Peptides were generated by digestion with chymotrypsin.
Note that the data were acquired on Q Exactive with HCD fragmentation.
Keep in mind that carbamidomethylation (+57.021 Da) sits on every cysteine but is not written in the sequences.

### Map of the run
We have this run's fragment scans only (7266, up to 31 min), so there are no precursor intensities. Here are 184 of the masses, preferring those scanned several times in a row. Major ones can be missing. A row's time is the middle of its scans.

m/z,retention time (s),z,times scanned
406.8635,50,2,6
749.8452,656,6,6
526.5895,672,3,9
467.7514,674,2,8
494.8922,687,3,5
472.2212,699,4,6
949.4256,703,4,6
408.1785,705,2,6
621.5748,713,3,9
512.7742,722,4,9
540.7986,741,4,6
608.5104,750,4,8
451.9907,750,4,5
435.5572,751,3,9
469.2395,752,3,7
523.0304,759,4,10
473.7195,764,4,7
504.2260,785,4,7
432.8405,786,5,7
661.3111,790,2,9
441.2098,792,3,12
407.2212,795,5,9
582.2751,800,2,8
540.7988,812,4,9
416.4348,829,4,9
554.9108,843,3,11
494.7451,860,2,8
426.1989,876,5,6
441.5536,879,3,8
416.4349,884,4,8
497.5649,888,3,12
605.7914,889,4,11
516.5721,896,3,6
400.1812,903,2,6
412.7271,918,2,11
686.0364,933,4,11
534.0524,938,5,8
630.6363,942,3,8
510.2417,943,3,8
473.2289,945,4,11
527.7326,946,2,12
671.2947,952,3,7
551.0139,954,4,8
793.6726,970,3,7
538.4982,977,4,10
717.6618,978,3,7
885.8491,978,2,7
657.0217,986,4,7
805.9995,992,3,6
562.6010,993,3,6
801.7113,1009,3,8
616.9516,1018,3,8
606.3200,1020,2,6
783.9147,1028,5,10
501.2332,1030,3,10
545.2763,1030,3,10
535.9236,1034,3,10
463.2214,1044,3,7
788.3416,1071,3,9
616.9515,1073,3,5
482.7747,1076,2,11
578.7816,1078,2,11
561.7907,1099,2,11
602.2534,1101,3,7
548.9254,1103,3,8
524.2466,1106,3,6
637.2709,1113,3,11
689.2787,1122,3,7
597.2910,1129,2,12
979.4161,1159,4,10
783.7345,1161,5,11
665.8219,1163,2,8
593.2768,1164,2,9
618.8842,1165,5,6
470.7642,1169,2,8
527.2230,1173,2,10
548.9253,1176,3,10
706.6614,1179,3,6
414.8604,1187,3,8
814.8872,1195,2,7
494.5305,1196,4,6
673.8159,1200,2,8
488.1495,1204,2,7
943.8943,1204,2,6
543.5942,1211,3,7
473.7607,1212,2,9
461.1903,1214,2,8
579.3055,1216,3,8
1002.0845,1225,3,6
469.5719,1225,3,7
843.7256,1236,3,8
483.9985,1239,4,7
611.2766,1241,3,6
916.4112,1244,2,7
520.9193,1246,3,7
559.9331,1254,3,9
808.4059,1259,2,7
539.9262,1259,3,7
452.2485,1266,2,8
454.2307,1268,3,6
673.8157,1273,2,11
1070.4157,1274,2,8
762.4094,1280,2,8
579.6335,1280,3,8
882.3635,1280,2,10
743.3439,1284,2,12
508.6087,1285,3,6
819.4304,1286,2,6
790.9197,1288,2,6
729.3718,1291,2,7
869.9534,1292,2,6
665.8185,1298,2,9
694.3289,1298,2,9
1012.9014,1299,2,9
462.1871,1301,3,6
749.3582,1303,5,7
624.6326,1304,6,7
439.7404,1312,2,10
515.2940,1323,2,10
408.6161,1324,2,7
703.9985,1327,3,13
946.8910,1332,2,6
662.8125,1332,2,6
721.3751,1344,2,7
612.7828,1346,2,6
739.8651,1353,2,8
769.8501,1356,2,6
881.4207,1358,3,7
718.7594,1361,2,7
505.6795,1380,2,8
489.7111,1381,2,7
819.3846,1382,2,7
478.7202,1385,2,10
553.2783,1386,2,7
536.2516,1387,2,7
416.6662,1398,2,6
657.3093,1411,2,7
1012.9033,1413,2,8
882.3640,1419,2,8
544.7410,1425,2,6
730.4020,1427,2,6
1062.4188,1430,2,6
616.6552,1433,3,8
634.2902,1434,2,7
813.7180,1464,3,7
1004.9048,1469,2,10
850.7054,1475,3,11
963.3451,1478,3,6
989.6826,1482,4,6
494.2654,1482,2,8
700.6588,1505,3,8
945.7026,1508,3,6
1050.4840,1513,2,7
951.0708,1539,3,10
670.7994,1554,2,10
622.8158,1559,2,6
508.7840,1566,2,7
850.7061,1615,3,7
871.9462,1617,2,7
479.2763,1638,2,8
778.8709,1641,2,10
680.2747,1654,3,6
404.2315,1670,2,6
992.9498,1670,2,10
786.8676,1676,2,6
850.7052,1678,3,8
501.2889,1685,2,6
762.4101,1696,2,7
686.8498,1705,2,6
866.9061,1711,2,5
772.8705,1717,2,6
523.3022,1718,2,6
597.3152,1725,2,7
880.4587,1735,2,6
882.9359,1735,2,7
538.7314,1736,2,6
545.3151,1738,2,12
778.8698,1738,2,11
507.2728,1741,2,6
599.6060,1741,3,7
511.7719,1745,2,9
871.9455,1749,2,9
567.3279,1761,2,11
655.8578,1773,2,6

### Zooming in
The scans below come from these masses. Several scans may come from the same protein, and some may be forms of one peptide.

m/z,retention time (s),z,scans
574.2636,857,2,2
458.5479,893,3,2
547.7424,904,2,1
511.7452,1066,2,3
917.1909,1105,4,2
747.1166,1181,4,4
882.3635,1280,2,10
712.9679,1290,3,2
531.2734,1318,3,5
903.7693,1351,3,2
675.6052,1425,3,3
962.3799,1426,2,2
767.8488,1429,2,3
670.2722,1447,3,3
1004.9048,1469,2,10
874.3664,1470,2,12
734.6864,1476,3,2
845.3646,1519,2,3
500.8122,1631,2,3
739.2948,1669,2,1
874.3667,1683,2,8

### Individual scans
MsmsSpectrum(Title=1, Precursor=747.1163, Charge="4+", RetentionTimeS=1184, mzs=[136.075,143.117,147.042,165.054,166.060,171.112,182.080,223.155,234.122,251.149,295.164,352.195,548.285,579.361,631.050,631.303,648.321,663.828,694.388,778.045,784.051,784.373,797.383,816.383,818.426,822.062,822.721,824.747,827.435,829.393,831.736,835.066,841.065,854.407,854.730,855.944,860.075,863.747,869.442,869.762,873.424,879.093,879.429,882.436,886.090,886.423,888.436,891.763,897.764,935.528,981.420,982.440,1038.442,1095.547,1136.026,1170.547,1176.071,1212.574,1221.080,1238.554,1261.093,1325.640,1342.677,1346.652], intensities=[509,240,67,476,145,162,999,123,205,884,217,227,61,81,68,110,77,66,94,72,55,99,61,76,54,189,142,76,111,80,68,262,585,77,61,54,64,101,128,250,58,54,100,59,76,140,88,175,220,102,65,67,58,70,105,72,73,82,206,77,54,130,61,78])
Peptide candidates: unknown

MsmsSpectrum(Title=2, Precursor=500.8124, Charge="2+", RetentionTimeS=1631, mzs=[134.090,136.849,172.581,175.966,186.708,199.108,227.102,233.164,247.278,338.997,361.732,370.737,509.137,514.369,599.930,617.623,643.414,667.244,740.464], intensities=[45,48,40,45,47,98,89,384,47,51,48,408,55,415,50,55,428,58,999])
Peptide candidates:
1. LFPELRII - 0.90
Peak labels:
| m/z | ion |
|---|---|
| 740.464 | y6 |
| 643.414 | y5 |
| 514.369 | y4 |
| 370.737 | y6^2+ |
| 233.164 | a2 |
| 199.108 | PE-28 internal |
| 227.102 | PE internal |
| 361.732 | y6-18^2+ |

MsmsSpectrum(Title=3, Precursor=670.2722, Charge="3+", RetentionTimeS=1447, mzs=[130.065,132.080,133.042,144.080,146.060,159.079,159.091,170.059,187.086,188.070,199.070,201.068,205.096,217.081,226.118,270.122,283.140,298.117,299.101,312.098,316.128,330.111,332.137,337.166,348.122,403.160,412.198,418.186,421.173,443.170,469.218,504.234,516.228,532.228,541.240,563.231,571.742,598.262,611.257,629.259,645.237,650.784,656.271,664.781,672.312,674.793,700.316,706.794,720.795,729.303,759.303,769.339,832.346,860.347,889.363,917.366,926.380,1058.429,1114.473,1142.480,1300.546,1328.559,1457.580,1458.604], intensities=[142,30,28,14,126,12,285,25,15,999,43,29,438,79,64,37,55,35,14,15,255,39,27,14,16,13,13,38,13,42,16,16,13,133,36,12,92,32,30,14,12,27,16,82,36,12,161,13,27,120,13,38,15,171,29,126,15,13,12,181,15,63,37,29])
Peptide candidates:
1. TCRNPACGPQWEMSEW - 0.99
From: ADAMTS-like protein 2 (Adamtsl2, Q7TSK7)
Peak labels:
| m/z | ion |
|---|---|
| 205.096 | y1 |
| 159.091 | imm(W) |
| 316.128 | y2-18 |
| 1142.480 | b10 |
| 860.347 | b7 |
| 700.316 | b6 |
| 532.228 | b4 |
| 917.366 | b8 |
| 729.303 | b12^2+ |
| 571.742 | b10^2+ |
| 664.781 | b11^2+ |
| 217.081 | SE internal |
| 226.118 | PQ internal |
| 1328.559 | b11 |
| 283.140 | NPA internal |
| 199.070 | SE-18 internal |
| 443.170 | NPAC internal |
| 330.111 | EMS-18 internal |
| 418.186 | b3 |
| 541.240 | PQWE internal |
| 611.257 | PACGPQ internal |
| 133.042 | imm(C(cam)) |
| 720.795 | b12-17^2+ |
| 348.122 | EMS internal |
| 469.218 | GPQW internal |
| 504.234 | a4 |
| 656.271 | b11-17^2+ |
| 187.086 | y1-18 |
| 412.198 | PQW internal |
| 403.160 | y3-18 |
| 421.173 | y3 |
| 563.231 | b10-17^2+ |

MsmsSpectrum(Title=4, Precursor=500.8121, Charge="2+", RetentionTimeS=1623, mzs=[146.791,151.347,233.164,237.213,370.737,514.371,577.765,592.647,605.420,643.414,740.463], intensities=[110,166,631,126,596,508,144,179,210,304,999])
The same precursor as scan 2 and at about the same time. The peaks in common include that scan's y4, y5, y6 and y6^2+.
Peptide candidates:
1. LFPELRII - 0.90
Peak labels:
| m/z | ion |
|---|---|
| 740.463 | y6 |
| 233.164 | a2 |
| 370.737 | y6^2+ |
| 514.371 | y4 |
| 643.414 | y5 |

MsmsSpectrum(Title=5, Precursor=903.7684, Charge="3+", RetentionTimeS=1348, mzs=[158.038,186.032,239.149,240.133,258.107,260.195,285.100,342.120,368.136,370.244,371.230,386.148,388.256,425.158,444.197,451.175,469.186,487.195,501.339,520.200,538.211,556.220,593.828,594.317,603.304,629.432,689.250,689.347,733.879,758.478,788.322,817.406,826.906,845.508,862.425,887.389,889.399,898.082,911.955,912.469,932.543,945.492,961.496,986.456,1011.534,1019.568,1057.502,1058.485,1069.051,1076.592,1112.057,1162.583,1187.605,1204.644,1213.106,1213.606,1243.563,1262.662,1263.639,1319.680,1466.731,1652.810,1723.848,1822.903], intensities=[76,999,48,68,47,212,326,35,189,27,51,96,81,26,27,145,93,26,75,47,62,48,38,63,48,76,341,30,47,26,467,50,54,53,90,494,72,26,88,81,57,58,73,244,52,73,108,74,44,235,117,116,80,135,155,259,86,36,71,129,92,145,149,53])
Peptide candidates: no confident match

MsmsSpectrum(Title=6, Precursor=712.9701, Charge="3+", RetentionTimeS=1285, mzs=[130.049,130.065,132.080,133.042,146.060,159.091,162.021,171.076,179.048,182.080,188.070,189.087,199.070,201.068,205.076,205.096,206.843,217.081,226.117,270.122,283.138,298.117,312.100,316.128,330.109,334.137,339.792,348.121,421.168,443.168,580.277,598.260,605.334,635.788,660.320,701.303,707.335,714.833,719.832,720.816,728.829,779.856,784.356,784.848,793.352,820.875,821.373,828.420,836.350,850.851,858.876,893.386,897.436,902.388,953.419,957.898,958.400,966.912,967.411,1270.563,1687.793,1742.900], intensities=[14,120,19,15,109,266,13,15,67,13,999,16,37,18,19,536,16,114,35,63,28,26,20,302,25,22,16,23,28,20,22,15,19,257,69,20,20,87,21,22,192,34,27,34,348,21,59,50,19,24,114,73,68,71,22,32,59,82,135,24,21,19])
Compared with scan 3, this peptide measures about 128.09 Da heavier. Shared peaks include that scan's y1 and y3. Shifted by that mass, divided by the ion's charge: that scan's b4 to 660.320 (b5 here), b6 to 828.420 (b7 here), b10 to 1270.563 (b11 here), b10^2+ to 635.788 (b11^2+ here), b11^2+ to 728.829 (b12^2+ here).
Peptide candidates:
1. KTCRNPACGPQWEMSEW - 0.99
From: ADAMTS-like protein 2 (Adamtsl2, Q7TSK7)
Peak labels:
| m/z | ion |
|---|---|
| 205.096 | y1 |
| 793.352 | b13^2+ |
| 316.128 | y2-18 |
| 159.091 | imm(W) |
| 635.788 | b11^2+ |
| 728.829 | b12^2+ |
| 967.411 | b16^2+ M+1 |
| 217.081 | SE internal |
| 858.876 | b14^2+ |
| 966.912 | b16^2+ |
| 893.386 | b15-18^2+ |
| 902.388 | b15^2+ |
| 660.320 | b5 |
| 958.400 | b16-17^2+ |
| 828.420 | b7 |
| 199.070 | SE-18 internal |
| 226.117 | PQ internal |
| 784.848 | b13-17^2+ |
| 957.898 | b16-18^2+ |
| 283.138 | NPA internal |
| 421.168 | y3 |
| 784.356 | b13-18^2+ |
| 330.109 | EMS-18 internal |
| 1270.563 | b11 |
| 348.121 | EMS internal |
| 334.137 | y2 |
| 719.832 | b12-18^2+ |
| 443.168 | NPAC internal |
| 189.087 | SE-28 internal |
| 133.042 | imm(C(cam)) |

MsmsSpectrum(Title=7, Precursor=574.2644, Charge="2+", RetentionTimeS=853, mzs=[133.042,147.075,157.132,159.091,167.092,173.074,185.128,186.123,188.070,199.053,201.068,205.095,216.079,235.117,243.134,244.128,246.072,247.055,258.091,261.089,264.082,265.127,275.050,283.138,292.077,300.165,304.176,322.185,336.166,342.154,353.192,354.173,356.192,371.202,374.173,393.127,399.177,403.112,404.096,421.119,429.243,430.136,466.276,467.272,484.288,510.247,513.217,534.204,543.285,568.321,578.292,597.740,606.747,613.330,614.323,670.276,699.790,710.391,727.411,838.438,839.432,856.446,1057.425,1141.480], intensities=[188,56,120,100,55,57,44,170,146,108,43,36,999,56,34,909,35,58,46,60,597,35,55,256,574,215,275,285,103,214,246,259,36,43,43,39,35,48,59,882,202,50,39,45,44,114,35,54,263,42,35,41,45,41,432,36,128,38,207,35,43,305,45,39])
Peptide candidates:
1. CMELANGKPQ - 0.99
From: ADAMTS-like protein 2 (Adamtsl2, Q7TSK7)
Peak labels:
| m/z | ion |
|---|---|
| 244.128 | y2 |
| 421.119 | b3 |
| 264.082 | a2 |
| 292.077 | b2 |
| 614.323 | y6 |
| 856.446 | y8 |
| 543.285 | y5 |
| 300.165 | NGK internal |
| 727.411 | y7 |
| 429.243 | y4 |
| 133.042 | a1 |
| 186.123 | GK internal |
| 157.132 | LA-28 internal |
| 261.089 | ME internal |
| 147.075 | y1 |
| 534.204 | b4 |
| 403.112 | b3-18 |
| 185.128 | LA internal |
| 374.173 | MEL internal |
| 371.202 | ANGK internal |
| 393.127 | a3 |
| 356.192 | LANG internal |
| 838.438 | y8-18 |
| 243.134 | EL internal |

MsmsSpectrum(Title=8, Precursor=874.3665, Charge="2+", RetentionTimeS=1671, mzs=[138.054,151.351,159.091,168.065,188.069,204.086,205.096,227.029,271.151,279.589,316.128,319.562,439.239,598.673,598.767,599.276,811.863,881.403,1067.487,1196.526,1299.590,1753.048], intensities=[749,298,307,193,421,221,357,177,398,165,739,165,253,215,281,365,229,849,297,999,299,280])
Compared with scan 3, this peptide measures about 261.08 Da lighter. Recurring here: scan 3's y1. Shifted by that mass: scan 3's b4 to 271.151 (b2 here), b6 to 439.239 (b4 here), b7 to 599.276 (b5 here), b10 to 881.403 (b8 here), b11 to 1067.487 (b9 here).
Peptide candidates:
1. RNPACGPQWEMSEW - 0.99
From: ADAMTS-like protein 2 (Adamtsl2, Q7TSK7)
Peak labels:
| m/z | ion |
|---|---|
| 1196.526 | b10 |
| 881.403 | b8 |
| 316.128 | y2-18 |
| 271.151 | b2 |
| 599.276 | b5 |
| 205.096 | y1 |
| 159.091 | imm(W) |
| 1067.487 | b9 |
| 598.767 | b10^2+ |
| 439.239 | b4 |

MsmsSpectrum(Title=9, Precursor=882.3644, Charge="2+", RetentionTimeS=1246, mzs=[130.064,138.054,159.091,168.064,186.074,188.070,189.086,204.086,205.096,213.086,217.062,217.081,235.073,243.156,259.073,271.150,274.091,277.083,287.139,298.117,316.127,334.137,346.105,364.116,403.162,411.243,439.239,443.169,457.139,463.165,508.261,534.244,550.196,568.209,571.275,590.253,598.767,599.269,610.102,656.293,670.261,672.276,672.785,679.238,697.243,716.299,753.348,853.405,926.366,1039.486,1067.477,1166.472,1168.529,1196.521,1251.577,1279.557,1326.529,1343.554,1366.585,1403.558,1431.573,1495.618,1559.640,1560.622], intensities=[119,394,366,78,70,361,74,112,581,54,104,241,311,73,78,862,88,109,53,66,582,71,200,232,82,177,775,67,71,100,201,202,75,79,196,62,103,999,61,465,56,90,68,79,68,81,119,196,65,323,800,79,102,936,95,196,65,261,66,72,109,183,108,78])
Compared with scan 8, the neutral mass is about 16.00 Da heavier. The peaks in common include scan 8's b2, b4, b5, b9, b10, b10^2+ and y1.
Peptide candidates:
1. RNPACGPQWEM(ox)SEW - 0.99
From: ADAMTS-like protein 2 (Adamtsl2, Q7TSK7)
Peak labels:
| m/z | ion |
|---|---|
| 599.269 | b5 |
| 1196.521 | b10 |
| 271.150 | b2 |
| 1067.477 | b9 |
| 439.239 | b4 |
| 316.127 | y2-18 |
| 205.096 | y1 |
| 656.293 | b6 |
| 159.091 | imm(W) |
| 1039.486 | a9 |
| 235.073 | M(ox)S internal |
| 1343.554 | b11 |
| 217.081 | SE internal |
| 364.116 | EM(ox)S internal |
| 534.244 | b9^2+ |
| 346.105 | EM(ox)S-18 internal |
| 1279.557 | b11-64 |
| 571.275 | a5 |
| 411.243 | a4 |
| 753.348 | b7 |
| 277.083 | EM(ox) internal |
| 1559.640 | b13 |
| 217.062 | M(ox)S-18 internal |
| 598.767 | b10^2+ |
| 1168.529 | a10 |
| 463.165 | WEM(ox) internal |
| 672.276 | b11^2+ |
| 403.162 | y3-18 |
| 568.209 | y4 |
| 679.238 | y5-18 |
| 259.073 | EM(ox)-18 internal |
| 550.196 | y4-18 |
| 189.086 | SE-28 internal |
| 243.156 | a2 |
| 334.137 | y2 |
| 697.243 | y5 |
| 443.169 | NPAC internal |
| 1366.585 | b12-64 |
| 1326.529 | b11-17 |
| 590.253 | b10-17^2+ |

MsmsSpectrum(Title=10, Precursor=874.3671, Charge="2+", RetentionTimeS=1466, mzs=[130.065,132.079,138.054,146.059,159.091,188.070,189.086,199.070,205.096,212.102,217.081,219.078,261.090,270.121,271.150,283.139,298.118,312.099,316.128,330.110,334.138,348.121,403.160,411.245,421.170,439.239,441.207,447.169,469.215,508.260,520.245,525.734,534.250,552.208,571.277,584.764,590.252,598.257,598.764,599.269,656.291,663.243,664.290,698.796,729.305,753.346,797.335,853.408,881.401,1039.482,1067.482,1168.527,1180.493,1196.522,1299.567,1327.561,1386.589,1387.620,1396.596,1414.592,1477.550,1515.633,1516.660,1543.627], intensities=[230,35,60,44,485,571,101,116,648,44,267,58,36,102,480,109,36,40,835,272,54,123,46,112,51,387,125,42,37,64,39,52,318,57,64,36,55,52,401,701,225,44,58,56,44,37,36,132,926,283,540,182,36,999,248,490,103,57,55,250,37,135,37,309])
The same precursor as scan 8, but 3 min earlier. The peaks in common include scan 8's b2, b4, b5, b8, b9, b10, b10^2+ and y1.
Peptide candidates:
1. RNPACGPQWEMSEW - 0.99
From: ADAMTS-like protein 2 (Adamtsl2, Q7TSK7)
Peak labels:
| m/z | ion |
|---|---|
| 1196.522 | b10 |
| 881.401 | b8 |
| 316.128 | y2-18 |
| 599.269 | b5 |
| 205.096 | y1 |
| 1067.482 | b9 |
| 1327.561 | b11 |
| 159.091 | imm(W) |
| 271.150 | b2 |
| 598.764 | b10^2+ |
| 439.239 | b4 |
| 1543.627 | b13 |
| 1039.482 | a9 |
| 330.110 | EMS-18 internal |
| 217.081 | SE internal |
| 1414.592 | b12 |
| 1299.567 | a11 |
| 656.291 | b6 |
| 1168.527 | a10 |
| 1515.633 | a13 |
| 853.408 | a8 |
| 441.207 | b8^2+ |
| 348.121 | EMS internal |
| 199.070 | SE-18 internal |
| 411.245 | a4 |
| 283.139 | NPA internal |
| 1386.589 | a12 |
| 189.086 | SE-28 internal |
| 571.277 | a5 |
| 219.078 | MS internal |
| 664.290 | b11^2+ |
| 552.208 | y4 |
| 698.796 | b12-18^2+ |
| 590.252 | b10-17^2+ |
| 334.138 | y2 |
| 525.734 | b9-17^2+ |
| 421.170 | y3 |
| 403.160 | y3-18 |
| 212.102 | NP internal |
| 663.243 | y5-18 |
| 447.169 | WEM internal |
| 753.346 | b7 |
| 469.215 | GPQW internal |
| 261.090 | EM internal |

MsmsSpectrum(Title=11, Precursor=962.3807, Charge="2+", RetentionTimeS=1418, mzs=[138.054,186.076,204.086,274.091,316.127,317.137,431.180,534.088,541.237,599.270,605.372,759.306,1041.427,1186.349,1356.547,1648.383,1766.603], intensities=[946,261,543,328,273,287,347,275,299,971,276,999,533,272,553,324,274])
Compared with scan 9, the neutral mass is about 160.03 Da heavier. Shifted by that mass: that scan's b2 to 431.180 (b3 here), b4 to 599.270 (b5 here), b5 to 759.306 (b6 here), b10 to 1356.547 (b11 here).
Peptide candidates:
1. CRNPACGPQWEM(ox)SEW - 0.90
From: ADAMTS-like protein 2 (Adamtsl2, Q7TSK7)
Peak labels:
| m/z | ion |
|---|---|
| 759.306 | b6 |
| 599.270 | b5 |
| 1356.547 | b11 |
| 1041.427 | b9 |
| 431.180 | b3 |
| 541.237 | PQWE internal |
| 317.137 | b2 |
| 316.127 | y2-18 |

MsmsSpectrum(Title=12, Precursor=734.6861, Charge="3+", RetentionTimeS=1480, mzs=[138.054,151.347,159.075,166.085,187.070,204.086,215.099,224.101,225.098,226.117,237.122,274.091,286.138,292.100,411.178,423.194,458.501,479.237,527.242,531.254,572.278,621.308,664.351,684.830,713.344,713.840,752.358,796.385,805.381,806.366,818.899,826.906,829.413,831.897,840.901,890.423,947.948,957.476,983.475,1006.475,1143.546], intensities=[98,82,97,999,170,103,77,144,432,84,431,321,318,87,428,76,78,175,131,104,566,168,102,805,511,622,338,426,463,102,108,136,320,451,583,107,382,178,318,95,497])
Peptide candidates:
1. HSWPIAHQWPQGPSAVDAAF - 0.99
Peak labels:
| m/z | ion |
|---|---|
| 166.085 | y1 |
| 684.830 | b11^2+ |
| 713.840 | b12^2+ M+1 |
| 840.901 | b15^2+ |
| 572.278 | b9^2+ |
| 713.344 | b12^2+ |
| 1143.546 | b9 |
| 805.381 | b14^2+ |
| 831.897 | b15-18^2+ |
| 225.098 | b2 |
| 237.122 | y2 |
| 411.178 | b3 |
| 796.385 | b14-18^2+ |
| 947.948 | b17^2+ |
| 829.413 | b7 |
| 286.138 | AVD internal |
| 983.475 | b18^2+ |
| 957.476 | b8 |
| 479.237 | b8^2+ |
| 187.070 | DA internal |
| 621.308 | b5 |
| 890.423 | b16^2+ |
| 159.075 | SA internal |
| 226.117 | PQ internal |
| 423.194 | y4 |

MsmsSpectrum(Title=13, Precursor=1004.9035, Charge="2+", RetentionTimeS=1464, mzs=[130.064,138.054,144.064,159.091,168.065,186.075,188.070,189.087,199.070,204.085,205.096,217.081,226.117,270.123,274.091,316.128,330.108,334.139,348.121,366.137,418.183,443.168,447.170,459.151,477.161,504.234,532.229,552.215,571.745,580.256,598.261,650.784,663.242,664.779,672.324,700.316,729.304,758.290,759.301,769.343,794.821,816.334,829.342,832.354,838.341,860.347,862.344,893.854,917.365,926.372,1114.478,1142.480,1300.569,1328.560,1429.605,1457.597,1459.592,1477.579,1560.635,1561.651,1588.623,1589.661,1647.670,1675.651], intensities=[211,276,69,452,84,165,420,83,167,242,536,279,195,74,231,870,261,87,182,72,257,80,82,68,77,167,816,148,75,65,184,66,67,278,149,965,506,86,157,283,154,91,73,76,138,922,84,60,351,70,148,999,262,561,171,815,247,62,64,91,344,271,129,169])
The same neutral mass as scan 3, at another charge and at about the same time. Shared peaks include that scan's b7, b8, b10, b10^2+, b11, b11^2+, b12^2+ and y1.
Peptide candidates:
1. TCRNPACGPQWEMSEW - 0.99
From: ADAMTS-like protein 2 (Adamtsl2, Q7TSK7)
Peak labels:
| m/z | ion |
|---|---|
| 1142.480 | b10 |
| 700.316 | b6 |
| 860.347 | b7 |
| 316.128 | y2-18 |
| 532.229 | b4 |
| 1457.597 | b12 |
| 1328.560 | b11 |
| 205.096 | y1 |
| 729.304 | b12^2+ |
| 159.091 | imm(W) |
| 917.365 | b8 |
| 1588.623 | b13 |
| 217.081 | SE internal |
| 664.779 | b11^2+ |
| 1300.569 | a11 |
| 330.108 | EMS-18 internal |
| 418.183 | b3 |
| 226.117 | PQ internal |
| 348.121 | EMS internal |
| 1429.605 | a12 |
| 1675.651 | b14 |
| 504.234 | a4 |
| 199.070 | SE-18 internal |
| 794.821 | b13^2+ |
| 672.324 | a6 |
| 552.215 | y4 |
| 1114.478 | a10 |
| 838.341 | b14^2+ |
| 1647.670 | a14 |
| 1561.651 | a13 M+1 |
| 334.139 | y2 |
| 189.087 | SE-28 internal |
| 447.170 | WEM internal |
| 443.168 | NPAC internal |
| 477.161 | EMSE internal |
| 832.354 | a7 |
| 571.745 | b10^2+ |
| 829.342 | b14-18^2+ |
| 663.242 | y5-18 |
| 1560.635 | a13 |
| 1477.579 | y12 |
| 893.854 | b15-18^2+ |

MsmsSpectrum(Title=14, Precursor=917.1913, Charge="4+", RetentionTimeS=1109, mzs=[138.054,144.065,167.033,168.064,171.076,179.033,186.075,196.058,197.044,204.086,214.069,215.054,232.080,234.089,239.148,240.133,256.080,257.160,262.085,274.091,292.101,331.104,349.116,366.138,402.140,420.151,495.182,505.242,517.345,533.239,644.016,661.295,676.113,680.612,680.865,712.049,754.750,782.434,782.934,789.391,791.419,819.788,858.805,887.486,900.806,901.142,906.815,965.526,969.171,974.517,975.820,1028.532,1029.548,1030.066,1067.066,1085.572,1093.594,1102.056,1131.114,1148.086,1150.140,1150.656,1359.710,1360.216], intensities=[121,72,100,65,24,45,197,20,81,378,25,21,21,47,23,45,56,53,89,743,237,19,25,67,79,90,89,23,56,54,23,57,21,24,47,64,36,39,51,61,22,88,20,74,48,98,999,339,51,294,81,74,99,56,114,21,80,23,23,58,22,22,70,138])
Peptide candidates: unidentified

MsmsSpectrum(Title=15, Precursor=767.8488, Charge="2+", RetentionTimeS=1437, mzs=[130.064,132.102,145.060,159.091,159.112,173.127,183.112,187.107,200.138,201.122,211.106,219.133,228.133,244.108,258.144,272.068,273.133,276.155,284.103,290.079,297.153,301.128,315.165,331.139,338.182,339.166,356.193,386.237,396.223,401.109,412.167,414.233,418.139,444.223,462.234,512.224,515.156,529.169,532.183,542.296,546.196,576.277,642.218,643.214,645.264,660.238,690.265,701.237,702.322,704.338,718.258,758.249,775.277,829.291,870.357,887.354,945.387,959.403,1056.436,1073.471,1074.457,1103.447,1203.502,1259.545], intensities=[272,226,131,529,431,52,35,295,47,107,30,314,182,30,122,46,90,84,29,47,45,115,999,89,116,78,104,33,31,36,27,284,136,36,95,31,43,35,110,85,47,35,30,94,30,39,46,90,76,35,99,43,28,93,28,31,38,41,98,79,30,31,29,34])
Peptide candidates:
1. SVQVQCEQNWGSL - 0.99
Peak labels:
| m/z | ion |
|---|---|
| 315.165 | b3 |
| 159.091 | imm(W) |
| 159.112 | a2 |
| 219.133 | y2 |
| 187.107 | b2 |
| 414.233 | b4 |
| 132.102 | y1 |
| 228.133 | VQ internal |
| 418.139 | QCE internal |
| 145.060 | GS internal |
| 258.144 | y3-18 |
| 301.128 | NW internal |
| 532.183 | CEQN internal |
| 201.122 | y2-18 |
| 356.193 | QVQ internal |
| 1056.436 | b9-17 |
| 462.234 | y4 |
| 273.133 | NW-28 internal |
| 331.139 | WGS internal |
| 542.296 | b5 |
| 276.155 | y3 |
| 1073.471 | b9 |
| 702.322 | b6 |
| 200.138 | VQ-28 internal |
| 290.079 | CE internal |
| 546.196 | QCEQ internal |
| 272.068 | CE-18 internal |
| 297.153 | b3-18 |
| 444.223 | y4-18 |
| 704.338 | y6 |
| 576.277 | y5 |
| 1259.545 | b10 |
| 386.237 | a4 |
| 1103.447 | y9-18 |
| 396.223 | b4-18 |
| 244.108 | WG internal |
| 1203.502 | y10-17 |

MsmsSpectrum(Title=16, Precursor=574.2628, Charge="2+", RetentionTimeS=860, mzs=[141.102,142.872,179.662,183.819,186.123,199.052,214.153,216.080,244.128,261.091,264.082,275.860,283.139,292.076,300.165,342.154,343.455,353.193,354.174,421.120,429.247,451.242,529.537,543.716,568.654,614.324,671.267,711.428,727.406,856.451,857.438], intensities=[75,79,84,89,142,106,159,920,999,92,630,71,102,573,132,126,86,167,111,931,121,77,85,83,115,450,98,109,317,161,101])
Same precursor as scan 7 and at about the same time. The peaks in common include that scan's b2, b3, y2, y4, y6, y7 and y8.
Peptide candidates:
1. CMELANGKPQ - 0.99
From: ADAMTS-like protein 2 (Adamtsl2, Q7TSK7)
Peak labels:
| m/z | ion |
|---|---|
| 244.128 | y2 |
| 421.120 | b3 |
| 264.082 | a2 |
| 292.076 | b2 |
| 614.324 | y6 |
| 727.406 | y7 |
| 856.451 | y8 |
| 186.123 | GK internal |
| 300.165 | NGK internal |
| 429.247 | y4 |
| 261.091 | ME internal |

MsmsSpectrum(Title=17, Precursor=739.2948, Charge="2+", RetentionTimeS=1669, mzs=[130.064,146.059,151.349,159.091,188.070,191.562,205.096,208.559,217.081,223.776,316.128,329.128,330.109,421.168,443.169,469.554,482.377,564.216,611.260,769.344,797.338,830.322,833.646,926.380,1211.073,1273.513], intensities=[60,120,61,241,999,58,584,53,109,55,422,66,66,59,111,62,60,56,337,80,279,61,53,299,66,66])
Compared with scan 8, this peptide measures about 270.14 Da lighter. The peaks in common include that scan's y1. Shifted by that mass: that scan's b5 to 329.128 (b3 here), b8 to 611.260 (b6 here), b9 to 797.338 (b7 here), b10 to 926.380 (b8 here).
Peptide candidates:
1. PACGPQWEMSEW - 0.99
From: ADAMTS-like protein 2 (Adamtsl2, Q7TSK7)
Peak labels:
| m/z | ion |
|---|---|
| 205.096 | y1 |
| 316.128 | y2-18 |
| 611.260 | b6 |
| 926.380 | b8 |
| 797.338 | b7 |
| 159.091 | imm(W) |
| 443.169 | CGPQ internal |
| 217.081 | SE internal |
| 769.344 | a7 |
| 329.128 | b3 |
| 421.168 | y3 |

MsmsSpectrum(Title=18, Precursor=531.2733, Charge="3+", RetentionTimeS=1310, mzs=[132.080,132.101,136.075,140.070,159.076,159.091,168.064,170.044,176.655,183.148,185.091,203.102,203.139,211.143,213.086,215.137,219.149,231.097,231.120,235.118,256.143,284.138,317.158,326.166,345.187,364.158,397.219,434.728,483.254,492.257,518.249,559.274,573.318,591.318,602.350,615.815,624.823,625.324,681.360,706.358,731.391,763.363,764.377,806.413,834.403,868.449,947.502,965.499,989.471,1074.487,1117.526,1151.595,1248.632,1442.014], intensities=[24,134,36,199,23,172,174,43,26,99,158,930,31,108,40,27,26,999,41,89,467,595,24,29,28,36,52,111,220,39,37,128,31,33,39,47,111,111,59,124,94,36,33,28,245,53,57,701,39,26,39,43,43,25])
Peptide candidates:
1. TELPWPHEKVDGAL - 0.99
Peak labels:
| m/z | ion |
|---|---|
| 231.097 | b2 |
| 203.102 | a2 |
| 965.499 | y9 |
| 284.138 | PW internal |
| 256.143 | PW-28 internal |
| 483.254 | y9^2+ |
| 159.091 | imm(W) |
| 132.101 | y1 |
| 706.358 | b6-18 |
| 625.324 | y11^2+ M+1 |
| 434.728 | y8^2+ |
| 624.823 | y11^2+ |
| 211.143 | LP internal |
| 183.148 | LP-28 internal |
| 731.391 | y7 |
| 235.118 | PH internal |
| 681.360 | y12^2+ |
| 947.502 | y9-18 |
| 868.449 | y8 |
| 397.219 | LPW internal |
| 615.815 | y11-18^2+ |
| 1248.632 | y11 |
| 1151.595 | y10 |
| 213.086 | b2-18 |
| 492.257 | PHEK internal |
| 602.350 | y6 |
| 518.249 | PWPH internal |
| 364.158 | PHE internal |
| 203.139 | y2 |
| 326.166 | b3-18 |

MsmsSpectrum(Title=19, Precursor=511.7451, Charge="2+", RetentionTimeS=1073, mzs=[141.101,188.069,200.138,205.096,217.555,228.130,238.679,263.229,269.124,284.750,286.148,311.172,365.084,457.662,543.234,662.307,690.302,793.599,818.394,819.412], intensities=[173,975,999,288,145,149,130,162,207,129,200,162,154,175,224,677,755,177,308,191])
Peptide candidates:
1. ERPCFKW - 0.99
From: ADAMTS-like protein 2 (Adamtsl2, Q7TSK7)
Peak labels:
| m/z | ion |
|---|---|
| 690.302 | b5 |
| 662.307 | a5 |
| 818.394 | b6 |
| 205.096 | y1 |
| 543.234 | b4 |
| 269.124 | b2-17 |
| 286.148 | b2 |

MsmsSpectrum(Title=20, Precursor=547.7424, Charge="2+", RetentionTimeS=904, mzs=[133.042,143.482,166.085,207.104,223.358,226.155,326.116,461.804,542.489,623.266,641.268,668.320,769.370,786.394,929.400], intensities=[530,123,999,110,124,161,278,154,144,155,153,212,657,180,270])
Peptide candidates:
1. KPPEESTCF - 0.99
From: ADAMTS-like protein 2 (Adamtsl2, Q7TSK7)
Peak labels:
| m/z | ion |
|---|---|
| 166.085 | y1 |
| 769.370 | b7 |
| 133.042 | imm(C(cam)) |
| 326.116 | y2 |
| 929.400 | b8 |
| 668.320 | b6 |
| 226.155 | b2 |

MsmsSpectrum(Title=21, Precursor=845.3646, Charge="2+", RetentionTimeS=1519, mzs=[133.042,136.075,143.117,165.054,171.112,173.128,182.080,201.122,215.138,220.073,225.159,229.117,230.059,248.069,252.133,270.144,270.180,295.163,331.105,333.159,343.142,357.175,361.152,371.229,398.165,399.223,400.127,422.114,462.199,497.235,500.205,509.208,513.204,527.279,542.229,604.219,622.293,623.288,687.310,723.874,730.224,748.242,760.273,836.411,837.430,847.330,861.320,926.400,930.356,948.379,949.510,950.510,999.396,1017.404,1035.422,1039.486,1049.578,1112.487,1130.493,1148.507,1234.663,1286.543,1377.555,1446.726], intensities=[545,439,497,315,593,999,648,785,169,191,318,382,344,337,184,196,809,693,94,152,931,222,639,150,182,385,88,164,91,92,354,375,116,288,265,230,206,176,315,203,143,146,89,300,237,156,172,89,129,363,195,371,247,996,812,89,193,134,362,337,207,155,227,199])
Peptide candidates:
1. GIVEQCCTSICSLY - 0.99
Peak labels:
| m/z | ion |
|---|---|
| 1017.404 | b9-18 |
| 343.142 | SIC-18 internal |
| 1035.422 | b9 |
| 270.180 | b3 |
| 295.163 | y2 |
| 182.080 | y1 |
| 361.152 | SIC internal |
| 171.112 | b2 |
| 133.042 | imm(C(cam)) |
| 143.117 | a2 |
| 136.075 | imm(Y) |
| 399.223 | b4 |
| 948.379 | b8 |
| 1130.493 | b10-18 |
| 1148.507 | b10 |
| 687.310 | b6 |
| 527.279 | b5 |
| 542.229 | y4 |
| 1377.555 | b12-18 |
| 357.175 | VEQ internal |
| 422.114 | CCT internal |
| 847.330 | b7 |
| 371.229 | a4 |
| 462.199 | CTSI internal |

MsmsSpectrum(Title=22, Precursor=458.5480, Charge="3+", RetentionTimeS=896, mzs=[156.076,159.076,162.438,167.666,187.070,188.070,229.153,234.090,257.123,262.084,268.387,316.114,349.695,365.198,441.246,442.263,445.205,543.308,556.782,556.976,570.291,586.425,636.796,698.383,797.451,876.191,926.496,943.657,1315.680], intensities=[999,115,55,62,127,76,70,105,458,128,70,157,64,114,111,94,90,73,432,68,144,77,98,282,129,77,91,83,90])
Peptide candidates:
1. TCGEEVKEAITH - 0.99
Peak labels:
| m/z | ion |
|---|---|
| 156.076 | y1 |
| 257.123 | y2 |
| 556.782 | y10^2+ |
| 698.383 | y6 |
| 316.114 | GEE internal |
| 570.291 | y5 |
| 797.451 | y7 |
| 262.084 | b2 |
| 187.070 | GE internal |
| 159.076 | GE-28 internal |
| 441.246 | y4 |
| 234.090 | a2 |
| 636.796 | y11^2+ |
| 442.263 | KEAI internal |
| 926.496 | y8 |
| 349.695 | y6^2+ |

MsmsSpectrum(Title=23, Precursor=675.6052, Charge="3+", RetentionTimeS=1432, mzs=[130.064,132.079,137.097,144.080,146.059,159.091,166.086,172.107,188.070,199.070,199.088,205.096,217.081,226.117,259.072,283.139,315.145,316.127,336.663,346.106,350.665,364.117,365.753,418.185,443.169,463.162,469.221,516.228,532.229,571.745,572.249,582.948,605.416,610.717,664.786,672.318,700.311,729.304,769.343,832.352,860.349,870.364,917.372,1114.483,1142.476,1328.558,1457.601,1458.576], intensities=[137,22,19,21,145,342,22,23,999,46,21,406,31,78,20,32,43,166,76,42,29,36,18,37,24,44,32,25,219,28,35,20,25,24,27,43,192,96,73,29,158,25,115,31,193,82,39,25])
Compared with scan 3, the neutral mass is about 16.00 Da heavier. Recurring here: that scan's b7, b8, b10, b10^2+, b11, b11^2+, b12^2+ and y1.
Peptide candidates:
1. TCRNPACGPQWEM(ox)SEW - 0.99
From: ADAMTS-like protein 2 (Adamtsl2, Q7TSK7)
Peak labels:
| m/z | ion |
|---|---|
| 205.096 | y1 |
| 159.091 | imm(W) |
| 532.229 | b4 |
| 1142.476 | b10 |
| 700.311 | b6 |
| 316.127 | y2-18 |
| 860.349 | b7 |
| 917.372 | b8 |
| 729.304 | b12^2+ |
| 1328.558 | b11 |
| 226.117 | PQ internal |
| 199.070 | SE-18 internal |
| 463.162 | WEM(ox) internal |
| 672.318 | a6 |
| 315.145 | b5^2+ |
| 346.106 | EM(ox)S-18 internal |
| 1457.601 | b12 |
| 418.185 | b3 |
| 364.117 | EM(ox)S internal |
| 572.249 | b10^2+ M+1 |
| 283.139 | NPA internal |
| 469.221 | GPQW internal |
| 217.081 | SE internal |
| 1114.483 | a10 |
| 832.352 | a7 |
| 350.665 | b6^2+ |
| 571.745 | b10^2+ |
| 664.786 | b11^2+ |
| 443.169 | NPAC internal |

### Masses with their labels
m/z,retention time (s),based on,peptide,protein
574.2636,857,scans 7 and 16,CMELANGKPQ,Adamtsl2
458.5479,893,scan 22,TCGEEVKEAITH,-
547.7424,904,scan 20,KPPEESTCF,Adamtsl2
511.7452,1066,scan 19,ERPCFKW,Adamtsl2
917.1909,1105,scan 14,not assigned,-
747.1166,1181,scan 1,not assigned,-
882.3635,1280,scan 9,RNPACGPQWEM(ox)SEW,Adamtsl2
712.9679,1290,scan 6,KTCRNPACGPQWEMSEW,Adamtsl2
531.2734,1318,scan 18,TELPWPHEKVDGAL,-
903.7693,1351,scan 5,not assigned,-
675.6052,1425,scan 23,TCRNPACGPQWEM(ox)SEW,Adamtsl2
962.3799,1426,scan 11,CRNPACGPQWEM(ox)SEW,Adamtsl2
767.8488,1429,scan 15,SVQVQCEQNWGSL,-
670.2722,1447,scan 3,TCRNPACGPQWEMSEW,Adamtsl2
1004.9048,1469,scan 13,TCRNPACGPQWEMSEW,Adamtsl2
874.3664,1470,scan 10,RNPACGPQWEMSEW,Adamtsl2
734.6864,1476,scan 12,HSWPIAHQWPQGPSAVDAAF,-
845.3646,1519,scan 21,GIVEQCCTSICSLY,-
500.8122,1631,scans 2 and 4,LFPELRII,-
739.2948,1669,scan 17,PACGPQWEMSEW,Adamtsl2
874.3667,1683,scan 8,RNPACGPQWEMSEW,Adamtsl2

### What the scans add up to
- Scans 3, 6, 7, 8, 9, 10, 11, 13, 16, 17, 19, 20 and 23: 8 peptides of ADAMTS-like protein 2 (Adamtsl2, Q7TSK7). These scans cover residues 684-700, 827-836 and 848-863 of its 957 residues.